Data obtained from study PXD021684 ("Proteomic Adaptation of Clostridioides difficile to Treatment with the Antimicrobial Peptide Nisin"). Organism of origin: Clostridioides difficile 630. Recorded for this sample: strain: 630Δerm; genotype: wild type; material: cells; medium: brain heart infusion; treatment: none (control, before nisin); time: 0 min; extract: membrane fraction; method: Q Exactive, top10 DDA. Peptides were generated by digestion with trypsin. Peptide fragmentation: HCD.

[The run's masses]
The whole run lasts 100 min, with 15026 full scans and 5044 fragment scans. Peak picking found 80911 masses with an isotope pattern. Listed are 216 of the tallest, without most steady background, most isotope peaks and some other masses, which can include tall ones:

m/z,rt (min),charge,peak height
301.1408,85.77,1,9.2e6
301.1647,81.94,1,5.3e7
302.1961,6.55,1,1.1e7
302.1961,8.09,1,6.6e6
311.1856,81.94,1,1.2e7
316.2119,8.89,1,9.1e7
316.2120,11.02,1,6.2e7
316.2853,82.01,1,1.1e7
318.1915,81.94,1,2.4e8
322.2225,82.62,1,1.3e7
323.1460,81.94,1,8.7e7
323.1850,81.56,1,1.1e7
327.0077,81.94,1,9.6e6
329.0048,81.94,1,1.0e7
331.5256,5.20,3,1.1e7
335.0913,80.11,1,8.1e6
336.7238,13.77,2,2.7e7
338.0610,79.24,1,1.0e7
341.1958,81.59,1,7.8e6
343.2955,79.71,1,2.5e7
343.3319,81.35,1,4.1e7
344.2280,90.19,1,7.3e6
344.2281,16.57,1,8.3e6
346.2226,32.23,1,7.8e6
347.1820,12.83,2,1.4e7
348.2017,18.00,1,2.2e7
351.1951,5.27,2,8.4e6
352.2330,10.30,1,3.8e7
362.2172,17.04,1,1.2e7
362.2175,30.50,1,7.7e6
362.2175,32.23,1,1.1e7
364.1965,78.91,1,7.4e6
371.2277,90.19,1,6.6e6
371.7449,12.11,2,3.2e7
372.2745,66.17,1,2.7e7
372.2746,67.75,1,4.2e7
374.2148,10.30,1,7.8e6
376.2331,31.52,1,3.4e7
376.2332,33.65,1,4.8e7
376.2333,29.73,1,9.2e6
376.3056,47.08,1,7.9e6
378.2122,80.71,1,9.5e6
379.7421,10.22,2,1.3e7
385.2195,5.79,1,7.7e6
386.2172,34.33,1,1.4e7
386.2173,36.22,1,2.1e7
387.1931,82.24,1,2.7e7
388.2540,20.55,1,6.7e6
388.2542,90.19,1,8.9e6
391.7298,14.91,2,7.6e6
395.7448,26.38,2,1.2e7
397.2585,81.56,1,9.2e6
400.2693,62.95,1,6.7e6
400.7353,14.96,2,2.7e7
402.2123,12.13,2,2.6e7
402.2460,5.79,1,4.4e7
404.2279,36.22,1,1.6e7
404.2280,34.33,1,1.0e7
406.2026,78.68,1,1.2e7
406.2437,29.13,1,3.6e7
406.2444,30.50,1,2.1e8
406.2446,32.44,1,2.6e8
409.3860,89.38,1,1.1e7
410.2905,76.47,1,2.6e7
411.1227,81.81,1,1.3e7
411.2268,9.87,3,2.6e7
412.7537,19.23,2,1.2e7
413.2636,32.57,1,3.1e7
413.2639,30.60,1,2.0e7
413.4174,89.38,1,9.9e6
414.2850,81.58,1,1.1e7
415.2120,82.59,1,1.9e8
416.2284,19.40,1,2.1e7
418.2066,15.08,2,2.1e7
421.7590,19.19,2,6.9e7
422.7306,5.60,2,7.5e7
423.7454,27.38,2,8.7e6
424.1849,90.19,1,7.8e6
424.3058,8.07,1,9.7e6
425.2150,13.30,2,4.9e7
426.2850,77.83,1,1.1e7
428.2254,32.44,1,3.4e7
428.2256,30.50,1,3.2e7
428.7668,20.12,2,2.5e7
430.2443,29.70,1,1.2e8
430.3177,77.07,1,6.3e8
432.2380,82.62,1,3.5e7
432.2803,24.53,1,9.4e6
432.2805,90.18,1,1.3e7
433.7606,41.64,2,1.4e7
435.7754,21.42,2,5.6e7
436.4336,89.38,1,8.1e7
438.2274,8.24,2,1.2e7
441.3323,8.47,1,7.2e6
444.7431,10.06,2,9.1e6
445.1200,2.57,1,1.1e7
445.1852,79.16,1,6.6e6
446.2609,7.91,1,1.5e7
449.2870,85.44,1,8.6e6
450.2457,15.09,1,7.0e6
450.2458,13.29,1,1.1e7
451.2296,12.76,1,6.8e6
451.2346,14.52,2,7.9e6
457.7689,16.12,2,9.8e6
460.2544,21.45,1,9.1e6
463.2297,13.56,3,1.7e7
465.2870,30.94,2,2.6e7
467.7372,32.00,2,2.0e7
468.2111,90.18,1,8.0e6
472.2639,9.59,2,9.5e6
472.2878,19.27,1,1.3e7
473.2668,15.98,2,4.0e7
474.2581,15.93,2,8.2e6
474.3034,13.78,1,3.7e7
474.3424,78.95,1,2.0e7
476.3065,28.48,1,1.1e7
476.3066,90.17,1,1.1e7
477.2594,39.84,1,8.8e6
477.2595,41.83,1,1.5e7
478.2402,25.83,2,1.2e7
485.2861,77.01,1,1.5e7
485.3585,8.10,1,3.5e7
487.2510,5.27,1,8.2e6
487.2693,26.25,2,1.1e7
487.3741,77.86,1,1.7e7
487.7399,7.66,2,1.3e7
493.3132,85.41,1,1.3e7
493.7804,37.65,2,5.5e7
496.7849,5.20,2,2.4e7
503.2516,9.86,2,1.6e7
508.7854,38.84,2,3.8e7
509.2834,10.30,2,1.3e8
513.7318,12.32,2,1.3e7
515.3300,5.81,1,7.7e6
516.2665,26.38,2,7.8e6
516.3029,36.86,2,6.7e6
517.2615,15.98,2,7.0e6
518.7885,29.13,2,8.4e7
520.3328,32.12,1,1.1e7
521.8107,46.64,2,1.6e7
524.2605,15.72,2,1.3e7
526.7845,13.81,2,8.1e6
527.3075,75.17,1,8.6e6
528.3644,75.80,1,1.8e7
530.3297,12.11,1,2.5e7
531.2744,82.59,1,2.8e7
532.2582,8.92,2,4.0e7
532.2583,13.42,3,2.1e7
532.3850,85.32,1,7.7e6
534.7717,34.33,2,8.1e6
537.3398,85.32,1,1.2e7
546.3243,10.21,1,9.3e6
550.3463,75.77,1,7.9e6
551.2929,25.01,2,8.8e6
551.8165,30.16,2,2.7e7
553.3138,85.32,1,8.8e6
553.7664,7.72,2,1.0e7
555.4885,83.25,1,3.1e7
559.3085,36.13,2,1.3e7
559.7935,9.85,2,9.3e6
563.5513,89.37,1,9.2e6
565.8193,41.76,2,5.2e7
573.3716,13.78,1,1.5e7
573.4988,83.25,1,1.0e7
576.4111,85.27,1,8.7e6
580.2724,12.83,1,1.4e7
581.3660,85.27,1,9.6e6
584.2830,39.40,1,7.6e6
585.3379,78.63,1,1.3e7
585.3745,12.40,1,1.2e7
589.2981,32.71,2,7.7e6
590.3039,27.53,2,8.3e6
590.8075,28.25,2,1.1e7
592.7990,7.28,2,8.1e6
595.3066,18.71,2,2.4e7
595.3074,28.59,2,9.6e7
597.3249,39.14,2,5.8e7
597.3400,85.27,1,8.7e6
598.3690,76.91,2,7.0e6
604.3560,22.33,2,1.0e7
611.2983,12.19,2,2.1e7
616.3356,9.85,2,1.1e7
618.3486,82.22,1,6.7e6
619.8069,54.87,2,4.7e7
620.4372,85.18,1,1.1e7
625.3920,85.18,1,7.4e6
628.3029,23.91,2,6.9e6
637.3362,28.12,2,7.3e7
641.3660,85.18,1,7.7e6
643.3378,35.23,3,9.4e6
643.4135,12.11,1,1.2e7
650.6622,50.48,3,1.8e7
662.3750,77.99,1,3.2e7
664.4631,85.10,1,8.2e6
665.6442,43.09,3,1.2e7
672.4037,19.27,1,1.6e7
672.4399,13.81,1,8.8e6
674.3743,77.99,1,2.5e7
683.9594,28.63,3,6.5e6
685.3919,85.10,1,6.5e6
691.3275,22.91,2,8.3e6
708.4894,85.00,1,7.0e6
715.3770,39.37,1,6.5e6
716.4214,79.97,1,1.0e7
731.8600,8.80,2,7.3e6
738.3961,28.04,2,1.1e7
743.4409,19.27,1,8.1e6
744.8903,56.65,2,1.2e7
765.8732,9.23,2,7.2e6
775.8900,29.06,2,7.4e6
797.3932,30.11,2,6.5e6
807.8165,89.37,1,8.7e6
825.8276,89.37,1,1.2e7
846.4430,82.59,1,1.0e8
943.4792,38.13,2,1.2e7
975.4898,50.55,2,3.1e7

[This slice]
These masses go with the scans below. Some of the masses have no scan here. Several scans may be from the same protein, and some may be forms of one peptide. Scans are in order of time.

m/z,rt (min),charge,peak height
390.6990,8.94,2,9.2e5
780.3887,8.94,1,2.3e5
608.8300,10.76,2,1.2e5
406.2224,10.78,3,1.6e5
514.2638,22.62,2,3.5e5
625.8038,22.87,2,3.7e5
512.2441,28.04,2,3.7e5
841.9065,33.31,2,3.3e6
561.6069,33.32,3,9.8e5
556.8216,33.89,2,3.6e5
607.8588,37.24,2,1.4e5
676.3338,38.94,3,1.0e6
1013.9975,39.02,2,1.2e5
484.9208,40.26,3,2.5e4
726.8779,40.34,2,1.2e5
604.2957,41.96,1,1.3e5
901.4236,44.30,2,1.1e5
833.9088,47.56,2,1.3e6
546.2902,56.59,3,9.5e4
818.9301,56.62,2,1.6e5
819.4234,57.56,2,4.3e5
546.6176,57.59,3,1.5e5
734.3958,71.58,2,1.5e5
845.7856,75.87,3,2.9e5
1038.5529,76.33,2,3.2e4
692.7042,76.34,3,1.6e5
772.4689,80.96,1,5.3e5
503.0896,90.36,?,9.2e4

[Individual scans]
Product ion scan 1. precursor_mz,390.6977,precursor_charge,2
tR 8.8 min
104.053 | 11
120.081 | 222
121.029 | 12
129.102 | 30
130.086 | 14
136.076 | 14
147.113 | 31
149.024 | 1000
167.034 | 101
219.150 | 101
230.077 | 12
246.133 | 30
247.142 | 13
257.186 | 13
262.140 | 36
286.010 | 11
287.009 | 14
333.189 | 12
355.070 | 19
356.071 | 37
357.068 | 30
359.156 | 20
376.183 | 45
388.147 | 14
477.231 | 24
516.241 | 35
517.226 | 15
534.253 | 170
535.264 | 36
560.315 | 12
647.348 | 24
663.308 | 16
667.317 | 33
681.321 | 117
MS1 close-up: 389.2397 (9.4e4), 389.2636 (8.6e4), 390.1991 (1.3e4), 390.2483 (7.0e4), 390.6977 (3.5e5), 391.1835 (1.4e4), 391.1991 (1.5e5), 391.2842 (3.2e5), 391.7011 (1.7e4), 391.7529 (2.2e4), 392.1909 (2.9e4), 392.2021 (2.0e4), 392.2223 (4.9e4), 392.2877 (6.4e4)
Fragment annotation:
147.11 → y1 +K
262.14 → y2 +D
376.18 → y3 +N
477.23 → y4 +T
534.25 → y5 +G
681.32 → y6 +F
247.14 → b2 +VF
129.10 → y1-H2O
130.09 → y1-NH3
359.16 → y3-NH3
516.24 → y5-H2O
517.23 → y5-NH3
663.31 → y6-H2O
219.15 → a2
388.15 → int. GTND
120.08 → immonium F
Best hit: VFGTNDK (confident, 99%)
Protein: Carbon starvation protein, CstA (cstA, Q182U0)

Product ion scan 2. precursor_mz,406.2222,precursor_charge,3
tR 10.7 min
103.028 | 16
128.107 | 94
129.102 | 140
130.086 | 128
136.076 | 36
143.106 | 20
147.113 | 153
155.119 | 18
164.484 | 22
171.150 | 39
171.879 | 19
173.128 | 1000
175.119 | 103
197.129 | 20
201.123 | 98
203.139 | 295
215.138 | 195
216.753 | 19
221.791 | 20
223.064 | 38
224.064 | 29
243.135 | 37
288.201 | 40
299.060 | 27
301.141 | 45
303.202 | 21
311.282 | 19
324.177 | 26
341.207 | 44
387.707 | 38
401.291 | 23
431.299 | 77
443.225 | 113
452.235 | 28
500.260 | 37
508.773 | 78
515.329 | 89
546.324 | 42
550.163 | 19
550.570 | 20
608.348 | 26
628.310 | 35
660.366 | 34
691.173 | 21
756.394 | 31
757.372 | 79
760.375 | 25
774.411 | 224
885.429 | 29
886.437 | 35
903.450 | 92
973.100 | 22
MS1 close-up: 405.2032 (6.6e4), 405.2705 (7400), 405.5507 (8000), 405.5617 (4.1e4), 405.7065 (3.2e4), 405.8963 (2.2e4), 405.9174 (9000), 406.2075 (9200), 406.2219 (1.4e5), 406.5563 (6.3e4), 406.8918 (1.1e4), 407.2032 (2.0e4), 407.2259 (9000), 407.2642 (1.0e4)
Fragment annotation:
147.11 → y1 +K
303.20 → y3 +GV
431.30 → y4 +K
546.32 → y5 +D
660.37 → y6 +N
774.41 → y7 +N
387.71 → y7^2+
903.45 → y8 +E
452.24 → y8^2+
508.77 → y9^2+ +L
201.12 → b2 +SI
129.10 → y1-H2O
130.09 → y1-NH3
756.39 → y7-H2O
886.44 → y8-NH3
443.23 → y8-H2O^2+
500.26 → y9-NH3^2+
173.13 → a2
215.14 → int. LE-CO
243.14 → int. LE
Best hit: SILENNDKGVK (confident, 99%)
Protein: Cobalt transport protein CbiM (cbiM, Q18D63)

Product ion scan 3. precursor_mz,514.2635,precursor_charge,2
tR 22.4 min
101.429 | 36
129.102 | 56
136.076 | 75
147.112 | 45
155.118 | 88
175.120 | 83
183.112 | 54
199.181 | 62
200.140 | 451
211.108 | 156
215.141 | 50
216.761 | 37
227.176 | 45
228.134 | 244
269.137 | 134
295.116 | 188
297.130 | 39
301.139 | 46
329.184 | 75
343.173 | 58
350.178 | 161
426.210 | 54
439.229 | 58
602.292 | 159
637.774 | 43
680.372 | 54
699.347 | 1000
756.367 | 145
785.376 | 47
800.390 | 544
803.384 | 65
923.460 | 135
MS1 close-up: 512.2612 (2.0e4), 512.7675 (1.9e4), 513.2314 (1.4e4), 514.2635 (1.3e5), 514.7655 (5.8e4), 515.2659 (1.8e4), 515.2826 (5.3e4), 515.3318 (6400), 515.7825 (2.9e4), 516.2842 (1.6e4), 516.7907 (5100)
Fragment annotation:
175.12 → y1 +R
439.23 → y3 +TY
602.29 → y4 +Y
699.35 → y5 +P
350.18 → y5^2+
800.39 → y6 +T
228.13 → b2 +NL
329.18 → b3 +T
211.11 → b2-NH3
200.14 → a2
215.14 → int. LT
136.08 → immonium Y
Best hit: NLTPYTYR (confident, 99%)
Protein: histidine kinase (CD630_17830, Q186Z1)

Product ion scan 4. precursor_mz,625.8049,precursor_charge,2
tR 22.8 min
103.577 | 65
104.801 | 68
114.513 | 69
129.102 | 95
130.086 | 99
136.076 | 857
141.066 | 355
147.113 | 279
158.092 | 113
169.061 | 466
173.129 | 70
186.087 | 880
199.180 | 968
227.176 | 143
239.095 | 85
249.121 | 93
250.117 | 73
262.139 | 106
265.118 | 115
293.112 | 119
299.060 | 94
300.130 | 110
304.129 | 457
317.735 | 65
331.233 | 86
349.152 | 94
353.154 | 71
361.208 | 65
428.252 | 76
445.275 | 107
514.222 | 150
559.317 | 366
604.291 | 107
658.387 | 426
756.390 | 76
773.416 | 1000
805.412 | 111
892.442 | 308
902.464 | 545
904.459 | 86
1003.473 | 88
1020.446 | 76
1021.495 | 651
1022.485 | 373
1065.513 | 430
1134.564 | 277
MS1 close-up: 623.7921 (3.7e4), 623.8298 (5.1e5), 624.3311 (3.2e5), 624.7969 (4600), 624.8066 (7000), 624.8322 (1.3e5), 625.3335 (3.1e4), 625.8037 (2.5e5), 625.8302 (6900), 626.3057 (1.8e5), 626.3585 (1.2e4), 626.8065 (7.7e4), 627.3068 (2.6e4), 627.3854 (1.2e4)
Fragment annotation:
147.11 → y1 +K
331.23 → y3 +AL
445.28 → y4 +N
559.32 → y5 +N
658.39 → y6 +V
773.42 → y7 +D
902.46 → y8 +E
1065.51 → y9 +Y
186.09 → b2 +AN
349.15 → b3 +Y
129.10 → y1-H2O
130.09 → y1-NH3
428.25 → y4-NH3
756.39 → y7-NH3
169.06 → b2-NH3
158.09 → a2
265.12 → int. YE-CO
293.11 → int. YE
300.13 → int. NNA
136.08 → immonium Y
Best hit: ANYEDVNNALK (confident, 99%)
Protein: histidine kinase (CD630_17830, Q186Z1)

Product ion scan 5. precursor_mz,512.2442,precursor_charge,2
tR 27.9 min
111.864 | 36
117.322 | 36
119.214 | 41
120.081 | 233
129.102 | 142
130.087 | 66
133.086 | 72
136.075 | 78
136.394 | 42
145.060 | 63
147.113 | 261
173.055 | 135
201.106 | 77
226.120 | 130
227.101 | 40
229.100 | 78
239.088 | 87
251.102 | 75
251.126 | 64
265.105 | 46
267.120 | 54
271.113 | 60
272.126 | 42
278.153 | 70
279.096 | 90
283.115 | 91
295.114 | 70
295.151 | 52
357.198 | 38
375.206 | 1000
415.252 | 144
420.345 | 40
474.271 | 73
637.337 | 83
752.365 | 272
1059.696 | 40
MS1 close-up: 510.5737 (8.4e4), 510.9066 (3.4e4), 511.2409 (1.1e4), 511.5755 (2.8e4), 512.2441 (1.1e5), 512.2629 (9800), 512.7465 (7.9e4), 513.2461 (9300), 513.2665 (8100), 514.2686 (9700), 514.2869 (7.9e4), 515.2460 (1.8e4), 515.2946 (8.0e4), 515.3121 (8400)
Fragment annotation:
147.11 → y1 +K
278.15 → y2 +M
375.21 → y3 +P
474.27 → y4 +V
637.34 → y5 +Y
752.37 → y6 +D
173.06 → b2 +DG
272.13 → b3 +V
129.10 → y1-H2O
130.09 → y1-NH3
357.20 → y3-H2O
145.06 → a2
201.11 → int. PM-CO
229.10 → int. PM
251.10 → int. DY-CO
279.10 → int. DY
136.08 → immonium Y
Best hit: DGVDYVPMK (confident, 99%)
Protein: Carbon starvation protein, CstA (cstA, Q182U0)

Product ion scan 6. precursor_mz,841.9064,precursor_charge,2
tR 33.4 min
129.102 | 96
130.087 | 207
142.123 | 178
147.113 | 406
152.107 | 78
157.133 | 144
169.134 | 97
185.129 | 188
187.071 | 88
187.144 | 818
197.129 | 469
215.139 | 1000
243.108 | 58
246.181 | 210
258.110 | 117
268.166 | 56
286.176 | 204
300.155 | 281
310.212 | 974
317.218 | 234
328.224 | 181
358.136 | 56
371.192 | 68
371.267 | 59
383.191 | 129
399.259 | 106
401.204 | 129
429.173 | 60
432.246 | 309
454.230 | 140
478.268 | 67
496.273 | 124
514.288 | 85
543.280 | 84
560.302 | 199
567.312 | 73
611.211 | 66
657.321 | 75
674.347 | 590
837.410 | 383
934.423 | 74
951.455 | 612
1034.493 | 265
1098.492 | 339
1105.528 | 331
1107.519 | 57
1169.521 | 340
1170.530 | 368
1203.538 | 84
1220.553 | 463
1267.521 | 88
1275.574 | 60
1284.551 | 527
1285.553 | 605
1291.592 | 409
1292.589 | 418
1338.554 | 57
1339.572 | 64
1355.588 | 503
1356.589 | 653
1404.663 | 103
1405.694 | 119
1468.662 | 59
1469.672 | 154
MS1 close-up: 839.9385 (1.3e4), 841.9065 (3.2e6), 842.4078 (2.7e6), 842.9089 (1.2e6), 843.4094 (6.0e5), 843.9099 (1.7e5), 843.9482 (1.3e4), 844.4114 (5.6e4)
Fragment annotation:
147.11 → y1 +K
246.18 → y2 +V
317.22 → y3 +A
432.25 → y4 +D
560.30 → y5 +Q
674.35 → y6 +N
837.41 → y7 +Y
951.46 → y8 +N
1098.49 → y9 +M[Oxidation]
1169.52 → y10 +A
1284.55 → y11 +D
1355.59 → y12 +A
1468.66 → y13 +I
215.14 → b2 +LT
328.22 → b3 +I
399.26 → b4 +A
514.29 → b5 +D
129.10 → y1-H2O
130.09 → y1-NH3
543.28 → y5-NH3
657.32 → y6-NH3
934.42 → y8-NH3
1034.49 → y9-CH4SO
1105.53 → y10-CH4SO
1220.55 → y11-CH4SO
1267.52 → y11-NH3
1291.59 → y12-CH4SO
1338.55 → y12-NH3
197.13 → b2-H2O
310.21 → b3-H2O
496.27 → b5-H2O
567.31 → b6-H2O
187.14 → a2
371.27 → a4
157.13 → int. IA-CO
185.13 → int. IA
187.07 → int. AD
243.11 → int. NQ
258.11 → int. ADA
268.17 → int. TIA-H2O
286.18 → int. TIA
300.16 → int. IAD
358.14 → int. NQD
371.19 → int. IADA
401.20 → int. TIAD
429.17 → int. NQDA
1170.53 → y10 isotope
1285.55 → y11 isotope
1292.59 → y12-CH4SO isotope
1356.59 → y12 isotope
Best hit: LTIADAM[Oxidation]NYNQDAVK (confident, 99%)
Protein: Carbon starvation protein, CstA (cstA, Q182U0)

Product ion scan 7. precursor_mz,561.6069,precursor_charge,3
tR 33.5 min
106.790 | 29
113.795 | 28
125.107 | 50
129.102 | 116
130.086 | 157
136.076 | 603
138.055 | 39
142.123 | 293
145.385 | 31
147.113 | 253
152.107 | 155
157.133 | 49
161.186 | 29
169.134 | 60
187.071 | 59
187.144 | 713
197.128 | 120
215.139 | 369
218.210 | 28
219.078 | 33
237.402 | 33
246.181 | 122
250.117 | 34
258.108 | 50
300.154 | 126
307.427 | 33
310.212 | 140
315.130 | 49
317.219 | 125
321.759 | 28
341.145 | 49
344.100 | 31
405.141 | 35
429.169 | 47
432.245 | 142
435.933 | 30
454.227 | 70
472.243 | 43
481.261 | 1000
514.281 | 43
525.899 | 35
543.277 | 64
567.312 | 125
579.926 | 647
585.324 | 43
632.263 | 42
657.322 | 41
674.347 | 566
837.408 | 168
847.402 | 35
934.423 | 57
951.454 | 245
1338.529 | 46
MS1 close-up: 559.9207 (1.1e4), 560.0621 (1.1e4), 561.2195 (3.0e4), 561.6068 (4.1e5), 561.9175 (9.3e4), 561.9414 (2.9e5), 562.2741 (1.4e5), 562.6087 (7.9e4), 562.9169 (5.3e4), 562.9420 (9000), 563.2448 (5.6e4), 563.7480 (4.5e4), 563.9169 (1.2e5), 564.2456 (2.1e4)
The same neutral mass as scan 6, in a different charge state and at about the same time. The peaks in common include scan 6's b5, y1, y2, y3, y4, y6, y7 and y8.
Fragment annotation:
147.11 → y1 +K
246.18 → y2 +V
317.22 → y3 +A
432.25 → y4 +D
674.35 → y6 +NQ
837.41 → y7 +Y
951.45 → y8 +N
215.14 → b2 +LT
514.28 → b5 +IAD
585.32 → b6 +A
129.10 → y1-H2O
130.09 → y1-NH3
543.28 → y5-NH3
657.32 → y6-NH3
934.42 → y8-NH3
197.13 → b2-H2O
310.21 → b3-H2O
567.31 → b6-H2O
187.14 → a2
187.07 → int. AD
219.08 → int. AM[Oxidation]
258.11 → int. ADA
300.15 → int. IAD
315.13 → int. QDA
405.14 → int. ADAM[Oxidation]
429.17 → int. NQDA
136.08 → immonium Y
Best hit: LTIADAM[Oxidation]NYNQDAVK (confident, 99%)
Protein: Carbon starvation protein, CstA (cstA, Q182U0)

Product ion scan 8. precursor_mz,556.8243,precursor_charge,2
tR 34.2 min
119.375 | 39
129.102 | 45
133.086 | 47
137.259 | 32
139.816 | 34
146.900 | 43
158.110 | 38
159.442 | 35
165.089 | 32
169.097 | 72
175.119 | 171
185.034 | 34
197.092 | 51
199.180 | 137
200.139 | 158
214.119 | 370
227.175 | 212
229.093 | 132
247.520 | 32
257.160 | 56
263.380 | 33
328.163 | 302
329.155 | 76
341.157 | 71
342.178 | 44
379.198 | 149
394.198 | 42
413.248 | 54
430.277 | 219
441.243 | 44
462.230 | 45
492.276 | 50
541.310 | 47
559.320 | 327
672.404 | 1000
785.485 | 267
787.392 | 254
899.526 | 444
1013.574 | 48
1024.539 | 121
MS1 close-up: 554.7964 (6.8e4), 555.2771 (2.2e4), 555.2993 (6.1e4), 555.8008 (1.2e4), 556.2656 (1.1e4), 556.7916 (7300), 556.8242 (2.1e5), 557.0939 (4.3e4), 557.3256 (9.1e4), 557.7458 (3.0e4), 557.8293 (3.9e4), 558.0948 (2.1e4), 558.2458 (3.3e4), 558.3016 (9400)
Fragment annotation:
175.12 → y1 +R
430.28 → y4 +GVV
559.32 → y5 +E
672.40 → y6 +I
785.49 → y7 +I
899.53 → y8 +N
1013.57 → y9 +N
214.12 → b2 +VN
328.16 → b3 +N
441.24 → b4 +I
257.16 → y2-NH3
413.25 → y4-NH3
541.31 → y5-H2O
197.09 → b2-NH3
199.18 → int. II-CO
227.18 → int. II
229.09 → int. NN
342.18 → int. NNI
Best hit: VNNIIEGVVR (confident, 99%)
Protein: histidine kinase (CD630_17830, Q186Z1)

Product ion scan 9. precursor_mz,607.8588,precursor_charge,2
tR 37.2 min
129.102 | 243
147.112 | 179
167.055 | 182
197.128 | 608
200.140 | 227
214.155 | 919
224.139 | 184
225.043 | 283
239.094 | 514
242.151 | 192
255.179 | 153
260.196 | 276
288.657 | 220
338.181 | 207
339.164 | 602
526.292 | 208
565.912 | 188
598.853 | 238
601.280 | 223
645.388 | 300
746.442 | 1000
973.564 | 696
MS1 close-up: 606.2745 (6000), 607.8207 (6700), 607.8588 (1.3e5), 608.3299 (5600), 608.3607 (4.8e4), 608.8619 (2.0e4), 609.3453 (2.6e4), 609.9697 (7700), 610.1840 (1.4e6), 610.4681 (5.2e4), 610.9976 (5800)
Fragment annotation:
147.11 → y1 +K
260.20 → y2 +I
645.39 → y6
746.44 → y7 +T
973.56 → y9 +NI
242.15 → b2 +QL
129.10 → y1-H2O
224.14 → b2-H2O
338.18 → b3-H2O
339.16 → b3-NH3
214.16 → a2
598.85 → p-H2O^2+
Best hit: QLNITANSIIK (confident, 99%)
Protein: Alpha/beta hydrolase fold-5 domain-containing protein (CD630_22280, Q186B9)

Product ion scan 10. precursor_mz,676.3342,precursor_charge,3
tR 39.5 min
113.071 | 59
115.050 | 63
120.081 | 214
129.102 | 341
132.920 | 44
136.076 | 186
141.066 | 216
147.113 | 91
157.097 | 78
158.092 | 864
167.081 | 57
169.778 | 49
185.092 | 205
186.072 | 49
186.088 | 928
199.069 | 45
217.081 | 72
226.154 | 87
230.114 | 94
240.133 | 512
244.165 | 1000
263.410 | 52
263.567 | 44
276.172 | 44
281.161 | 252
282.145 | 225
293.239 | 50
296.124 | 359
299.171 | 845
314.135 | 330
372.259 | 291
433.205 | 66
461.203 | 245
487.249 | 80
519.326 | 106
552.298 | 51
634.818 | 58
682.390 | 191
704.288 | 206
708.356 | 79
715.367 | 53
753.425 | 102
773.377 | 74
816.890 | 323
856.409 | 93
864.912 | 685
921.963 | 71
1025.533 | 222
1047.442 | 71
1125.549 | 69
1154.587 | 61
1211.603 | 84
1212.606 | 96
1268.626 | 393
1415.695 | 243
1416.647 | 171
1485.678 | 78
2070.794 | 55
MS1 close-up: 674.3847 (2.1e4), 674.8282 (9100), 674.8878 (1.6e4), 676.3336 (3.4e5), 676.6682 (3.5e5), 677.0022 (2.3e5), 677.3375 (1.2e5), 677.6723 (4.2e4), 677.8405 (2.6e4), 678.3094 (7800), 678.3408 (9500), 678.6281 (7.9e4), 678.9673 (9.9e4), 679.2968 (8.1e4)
Fragment annotation:
147.11 → y1 +K
244.17 → y2 +P
372.26 → y3 +K
519.33 → y4 +F
682.39 → y5 +Y
753.43 → y6 +A
1025.53 → y9 +GSQ
1154.59 → y10 +E
1211.60 → y11 +G
1268.63 → y12 +G
634.82 → y12^2+
1415.70 → y13 +F
708.36 → y13^2+
864.91 → y16^2+ +PSE
186.09 → b2 +NA
299.17 → b3 +L
129.10 → y1-H2O
226.15 → y2-H2O
856.41 → y16-NH3^2+
281.16 → b3-H2O
282.15 → b3-NH3
158.09 → a2
115.05 → int. GG
157.10 → int. PS-CO
167.08 → int. PS-H2O
185.09 → int. PS
199.07 → int. SE-H2O
217.08 → int. SE
276.17 → int. FK
296.12 → int. PSE-H2O
314.14 → int. PSE
461.20 → int. PSEF
120.08 → immonium F
136.08 → immonium Y
1212.61 → y11 isotope
Best hit: NALPSEFGGEGSQAYFKPK (confident, 99%)
Protein: Protein-export membrane protein SecG (secG, Q181T4)

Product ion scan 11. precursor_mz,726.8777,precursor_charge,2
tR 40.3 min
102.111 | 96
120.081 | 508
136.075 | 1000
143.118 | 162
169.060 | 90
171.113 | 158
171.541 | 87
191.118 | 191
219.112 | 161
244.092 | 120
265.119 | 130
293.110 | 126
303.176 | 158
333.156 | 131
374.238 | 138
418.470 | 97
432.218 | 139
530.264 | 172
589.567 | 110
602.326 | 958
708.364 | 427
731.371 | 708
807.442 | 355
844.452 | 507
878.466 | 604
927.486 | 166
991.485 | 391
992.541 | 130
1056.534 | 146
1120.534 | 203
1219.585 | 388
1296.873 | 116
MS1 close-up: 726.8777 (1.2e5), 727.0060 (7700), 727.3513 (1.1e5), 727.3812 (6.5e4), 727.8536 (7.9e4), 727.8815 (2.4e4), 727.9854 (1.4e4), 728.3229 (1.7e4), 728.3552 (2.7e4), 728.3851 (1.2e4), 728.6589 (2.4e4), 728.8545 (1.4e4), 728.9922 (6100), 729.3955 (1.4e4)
Fragment annotation:
374.24 → y3 +NIK
708.36 → y6 +GNY
807.44 → y7 +V
878.47 → y8 +A
219.11 → b2 +FA
333.16 → b3 +N
191.12 → a2
120.08 → immonium F
136.08 → immonium Y
Best hit: FANELAVGNYNIK (confident, 99%)
Protein: histidine kinase (CD630_17830, Q186Z1)

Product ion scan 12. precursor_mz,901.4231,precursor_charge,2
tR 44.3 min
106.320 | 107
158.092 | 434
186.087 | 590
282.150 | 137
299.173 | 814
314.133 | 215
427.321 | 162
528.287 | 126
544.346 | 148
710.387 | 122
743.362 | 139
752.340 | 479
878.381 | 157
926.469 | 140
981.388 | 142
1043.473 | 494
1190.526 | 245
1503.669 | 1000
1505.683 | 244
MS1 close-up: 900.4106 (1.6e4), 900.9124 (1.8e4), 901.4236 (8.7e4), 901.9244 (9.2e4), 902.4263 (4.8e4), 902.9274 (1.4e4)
Against scan 10, this peptide measures about 225.15 Da lighter. Recurring here: scan 10's b2 and b3. Moved by the same mass, divided by the ion's charge: scan 10's y6 to 528.29 (y4 here), y12 to 1043.47 (y10 here), y13 to 1190.53 (y11 here), y16^2+ to 752.34 (y14^2+ here).
Fragment annotation:
528.29 → y4
743.36 → y6 +SQ
1043.47 → y10
1190.53 → y11 +F
1503.67 → y14 +PSE
752.34 → y14^2+
186.09 → b2 +NA
299.17 → b3 +L
282.15 → b3-NH3
158.09 → a2
314.13 → int. PSE
Best hit: NALPSEFGGEGSQAYFK (fairly confident, 90%)
Protein: Protein-export membrane protein SecG (secG, Q181T4)

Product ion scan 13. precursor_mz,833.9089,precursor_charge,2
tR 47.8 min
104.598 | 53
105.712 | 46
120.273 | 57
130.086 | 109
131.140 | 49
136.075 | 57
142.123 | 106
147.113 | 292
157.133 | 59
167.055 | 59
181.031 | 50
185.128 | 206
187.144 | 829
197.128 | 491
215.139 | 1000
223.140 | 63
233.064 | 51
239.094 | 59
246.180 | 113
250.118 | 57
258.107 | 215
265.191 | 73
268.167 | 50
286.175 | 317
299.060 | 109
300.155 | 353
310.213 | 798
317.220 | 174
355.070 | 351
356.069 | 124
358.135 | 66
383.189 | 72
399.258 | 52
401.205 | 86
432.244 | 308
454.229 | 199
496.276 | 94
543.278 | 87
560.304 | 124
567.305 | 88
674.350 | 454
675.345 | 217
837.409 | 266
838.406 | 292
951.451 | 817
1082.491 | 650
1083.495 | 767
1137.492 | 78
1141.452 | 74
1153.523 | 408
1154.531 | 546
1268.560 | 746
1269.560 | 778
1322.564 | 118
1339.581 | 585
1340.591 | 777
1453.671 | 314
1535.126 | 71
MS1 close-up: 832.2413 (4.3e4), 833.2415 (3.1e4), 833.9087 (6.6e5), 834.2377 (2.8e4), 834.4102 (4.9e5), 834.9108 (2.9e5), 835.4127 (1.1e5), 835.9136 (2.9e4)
Compared with scan 6, this peptide measures about 15.99 Da lighter. The peaks in common include scan 6's y1, y2, y3, y4, y5, y6, y7 and y8. Moved by the same mass: scan 6's y9 to 1082.49, y10 to 1153.52, y11 to 1268.56, y12 to 1339.58.
Fragment annotation:
147.11 → y1 +K
246.18 → y2 +V
317.22 → y3 +A
432.24 → y4 +D
560.30 → y5 +Q
674.35 → y6 +N
837.41 → y7 +Y
951.45 → y8 +N
1082.49 → y9 +M
1153.52 → y10 +A
1268.56 → y11 +D
1339.58 → y12 +A
215.14 → b2 +LT
399.26 → b4 +IA
130.09 → y1-NH3
543.28 → y5-NH3
1322.56 → y12-NH3
197.13 → b2-H2O
310.21 → b3-H2O
496.28 → b5-H2O
567.31 → b6-H2O
187.14 → a2
157.13 → int. IA-CO
185.13 → int. IA
258.11 → int. ADA
268.17 → int. TIA-H2O
286.18 → int. TIA
300.16 → int. IAD
358.14 → int. NQD
401.21 → int. TIAD
136.08 → immonium Y
1083.50 → y9 isotope
1154.53 → y10 isotope
1269.56 → y11 isotope
1340.59 → y12 isotope
Best hit: LTIADAMNYNQDAVK (confident, 99%)
Protein: Carbon starvation protein, CstA (cstA, Q182U0)

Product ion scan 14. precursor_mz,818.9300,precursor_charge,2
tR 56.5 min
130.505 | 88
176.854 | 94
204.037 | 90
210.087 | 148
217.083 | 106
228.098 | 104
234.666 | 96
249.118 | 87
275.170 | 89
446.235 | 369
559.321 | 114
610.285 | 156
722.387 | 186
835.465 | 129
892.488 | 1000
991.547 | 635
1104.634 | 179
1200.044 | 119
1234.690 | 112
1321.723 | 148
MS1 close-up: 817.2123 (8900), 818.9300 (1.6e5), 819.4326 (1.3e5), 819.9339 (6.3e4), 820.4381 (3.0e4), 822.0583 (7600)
Fragment annotation:
275.17 → y3 +GAK
446.24 → y5 +GN
559.32 → y6 +L
722.39 → y7 +Y
835.47 → y8 +L
892.49 → y9 +G
991.55 → y10 +V
1104.63 → y11 +L
228.10 → b3-H2O
217.08 → int. SE
Best hit: GTSASELVGLYLGNGAK (confident, 99%)
Protein: Carbon starvation protein, CstA (cstA, Q182U0)

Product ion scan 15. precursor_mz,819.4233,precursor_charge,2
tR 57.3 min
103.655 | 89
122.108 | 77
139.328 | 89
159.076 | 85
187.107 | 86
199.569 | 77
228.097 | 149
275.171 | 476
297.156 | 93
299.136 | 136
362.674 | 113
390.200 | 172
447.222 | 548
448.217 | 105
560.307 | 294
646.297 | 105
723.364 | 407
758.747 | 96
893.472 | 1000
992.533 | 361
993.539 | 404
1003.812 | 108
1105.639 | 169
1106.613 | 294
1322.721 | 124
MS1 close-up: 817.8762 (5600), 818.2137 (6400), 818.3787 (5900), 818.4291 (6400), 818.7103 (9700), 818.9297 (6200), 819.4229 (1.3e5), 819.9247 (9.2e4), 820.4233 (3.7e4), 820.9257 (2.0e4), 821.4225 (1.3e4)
Compared with scan 14, this peptide measures about 0.99 Da heavier. The peaks in common include that scan's y3. Moved by the same mass: that scan's y5 to 447.22, y6 to 560.31, y7 to 723.36, y9 to 893.47, y10 to 992.53.
Fragment annotation:
275.17 → y3 +GAK
390.20 → y4 +N[Deamidated]
447.22 → y5 +G
560.31 → y6 +L
723.36 → y7 +Y
893.47 → y9 +GL
992.53 → y10 +V
1105.64 → y11 +L
159.08 → b2 +GT
646.30 → b7
228.10 → b3-H2O
299.14 → b4-H2O
993.54 → y10 isotope
Best hit: GTSASELVGLYLGN[Deamidated]GAK (confident, 99%)
Protein: Carbon starvation protein, CstA (cstA, Q182U0)

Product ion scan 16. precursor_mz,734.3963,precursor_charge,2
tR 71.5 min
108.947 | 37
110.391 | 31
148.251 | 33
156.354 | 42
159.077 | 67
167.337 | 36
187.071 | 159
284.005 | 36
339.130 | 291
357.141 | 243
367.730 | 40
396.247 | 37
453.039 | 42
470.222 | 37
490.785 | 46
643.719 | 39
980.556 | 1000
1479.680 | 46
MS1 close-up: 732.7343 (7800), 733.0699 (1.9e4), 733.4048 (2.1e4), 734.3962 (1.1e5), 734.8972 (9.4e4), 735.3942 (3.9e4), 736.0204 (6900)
Fragment annotation:
980.56 → y8
490.79 → y8^2+
187.07 → b2 +DA
357.14 → b4-H2O
470.22 → b5-H2O
159.08 → a2
Best hit: DATSIPTIFALYR (tentative, 60%)
Protein: Oxidative stress glutamate synthase (CD630_08280, Q18A21), if the peptide is right

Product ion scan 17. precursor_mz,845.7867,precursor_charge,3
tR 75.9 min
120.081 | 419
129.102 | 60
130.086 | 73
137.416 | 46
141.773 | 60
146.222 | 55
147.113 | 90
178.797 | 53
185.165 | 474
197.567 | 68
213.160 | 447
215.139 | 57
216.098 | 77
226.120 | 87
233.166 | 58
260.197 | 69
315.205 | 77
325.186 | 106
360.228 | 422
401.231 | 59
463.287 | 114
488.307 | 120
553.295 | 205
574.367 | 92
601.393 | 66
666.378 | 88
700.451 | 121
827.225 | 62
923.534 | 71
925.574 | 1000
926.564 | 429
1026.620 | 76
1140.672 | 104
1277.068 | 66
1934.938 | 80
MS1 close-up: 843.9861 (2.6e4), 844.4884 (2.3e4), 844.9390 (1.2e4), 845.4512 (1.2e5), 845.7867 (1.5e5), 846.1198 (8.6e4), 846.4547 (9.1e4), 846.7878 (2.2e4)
Fragment annotation: none made
Best hit: unassigned

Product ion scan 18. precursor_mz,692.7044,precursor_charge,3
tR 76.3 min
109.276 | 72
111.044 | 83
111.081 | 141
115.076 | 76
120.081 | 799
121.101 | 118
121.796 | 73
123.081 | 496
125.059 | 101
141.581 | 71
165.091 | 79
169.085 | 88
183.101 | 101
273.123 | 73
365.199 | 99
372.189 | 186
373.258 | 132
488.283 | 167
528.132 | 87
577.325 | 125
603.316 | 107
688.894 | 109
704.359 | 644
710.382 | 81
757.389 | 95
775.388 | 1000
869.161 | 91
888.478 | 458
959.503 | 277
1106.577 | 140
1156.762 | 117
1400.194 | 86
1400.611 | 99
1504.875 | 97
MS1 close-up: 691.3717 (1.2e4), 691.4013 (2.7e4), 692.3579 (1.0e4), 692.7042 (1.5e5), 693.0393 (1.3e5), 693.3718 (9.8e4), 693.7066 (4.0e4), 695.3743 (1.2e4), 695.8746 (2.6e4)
Fragment annotation:
373.26 → y3 +VVR
488.28 → y4 +D
603.32 → y5 +D
704.36 → y6 +T
775.39 → y7 +A
888.48 → y8 +L
959.50 → y9 +A
1106.58 → y10 +F
372.19 → b4
757.39 → y7-H2O
710.38 → b8-H2O
120.08 → immonium F
Best hit: VSNAIGSVIEFALATDDVVR (fairly confident, 90%)
Protein: Proline--tRNA ligase 1 (proS1, Q18CD2)

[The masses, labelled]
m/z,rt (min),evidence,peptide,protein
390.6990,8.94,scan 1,VFGTNDK,cstA
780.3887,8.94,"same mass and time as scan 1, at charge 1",VFGTNDK,cstA
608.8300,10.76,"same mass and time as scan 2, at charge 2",SILENNDKGVK,cbiM
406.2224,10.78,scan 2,SILENNDKGVK,cbiM
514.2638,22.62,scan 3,NLTPYTYR,histidine kinase (Q186Z1)
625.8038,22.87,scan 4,ANYEDVNNALK,histidine kinase (Q186Z1)
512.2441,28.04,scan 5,DGVDYVPMK,cstA
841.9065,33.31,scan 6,LTIADAM[Oxidation]NYNQDAVK,cstA
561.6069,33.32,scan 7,LTIADAM[Oxidation]NYNQDAVK,cstA
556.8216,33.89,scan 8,VNNIIEGVVR,histidine kinase (Q186Z1)
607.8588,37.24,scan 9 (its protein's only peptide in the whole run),QLNITANSIIK,Alpha/beta hydrolase fold-5 domain-containing protein (Q186B9) (rests on one peptide)
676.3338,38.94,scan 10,NALPSEFGGEGSQAYFKPK,secG
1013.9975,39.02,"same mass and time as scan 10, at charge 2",NALPSEFGGEGSQAYFKPK,secG
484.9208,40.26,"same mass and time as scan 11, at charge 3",FANELAVGNYNIK,histidine kinase (Q186Z1)
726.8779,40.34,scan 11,FANELAVGNYNIK,histidine kinase (Q186Z1)
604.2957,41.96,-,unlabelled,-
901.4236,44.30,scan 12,NALPSEFGGEGSQAYFK,secG
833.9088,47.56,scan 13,LTIADAMNYNQDAVK,cstA
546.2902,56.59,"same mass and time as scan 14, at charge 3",GTSASELVGLYLGNGAK,cstA
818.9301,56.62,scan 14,GTSASELVGLYLGNGAK,cstA
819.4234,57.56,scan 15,GTSASELVGLYLGN[Deamidated]GAK,cstA
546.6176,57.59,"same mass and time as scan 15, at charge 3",GTSASELVGLYLGN[Deamidated]GAK,cstA
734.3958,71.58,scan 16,DATSIPTIFALYR (uncertain),"Oxidative stress glutamate synthase (Q18A21), if the peptide is right"
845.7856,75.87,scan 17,unlabelled,-
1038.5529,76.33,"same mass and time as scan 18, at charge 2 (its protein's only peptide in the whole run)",VSNAIGSVIEFALATDDVVR,proS1 (rests on one peptide)
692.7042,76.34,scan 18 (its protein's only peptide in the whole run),VSNAIGSVIEFALATDDVVR,proS1 (rests on one peptide)
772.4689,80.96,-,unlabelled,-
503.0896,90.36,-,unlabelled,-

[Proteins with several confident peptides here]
- Scans 1, 5, 6, 7, 13, 14 and 15: 4 peptides of Carbon starvation protein, CstA (cstA, Q182U0). These scans cover residues 25-31, 41-49, 108-124 and 341-355 of its 473 residues.
- Scans 3, 4, 8 and 11: 4 peptides of histidine kinase (CD630_17830, Q186Z1). These scans cover residues 109-119, 125-132, 149-158 and 209-221 of its 477 residues.
- Scans 10 and 12: 2 peptides of Protein-export membrane protein SecG (secG, Q181T4). These scans cover residues 27-45 of its 74 residues.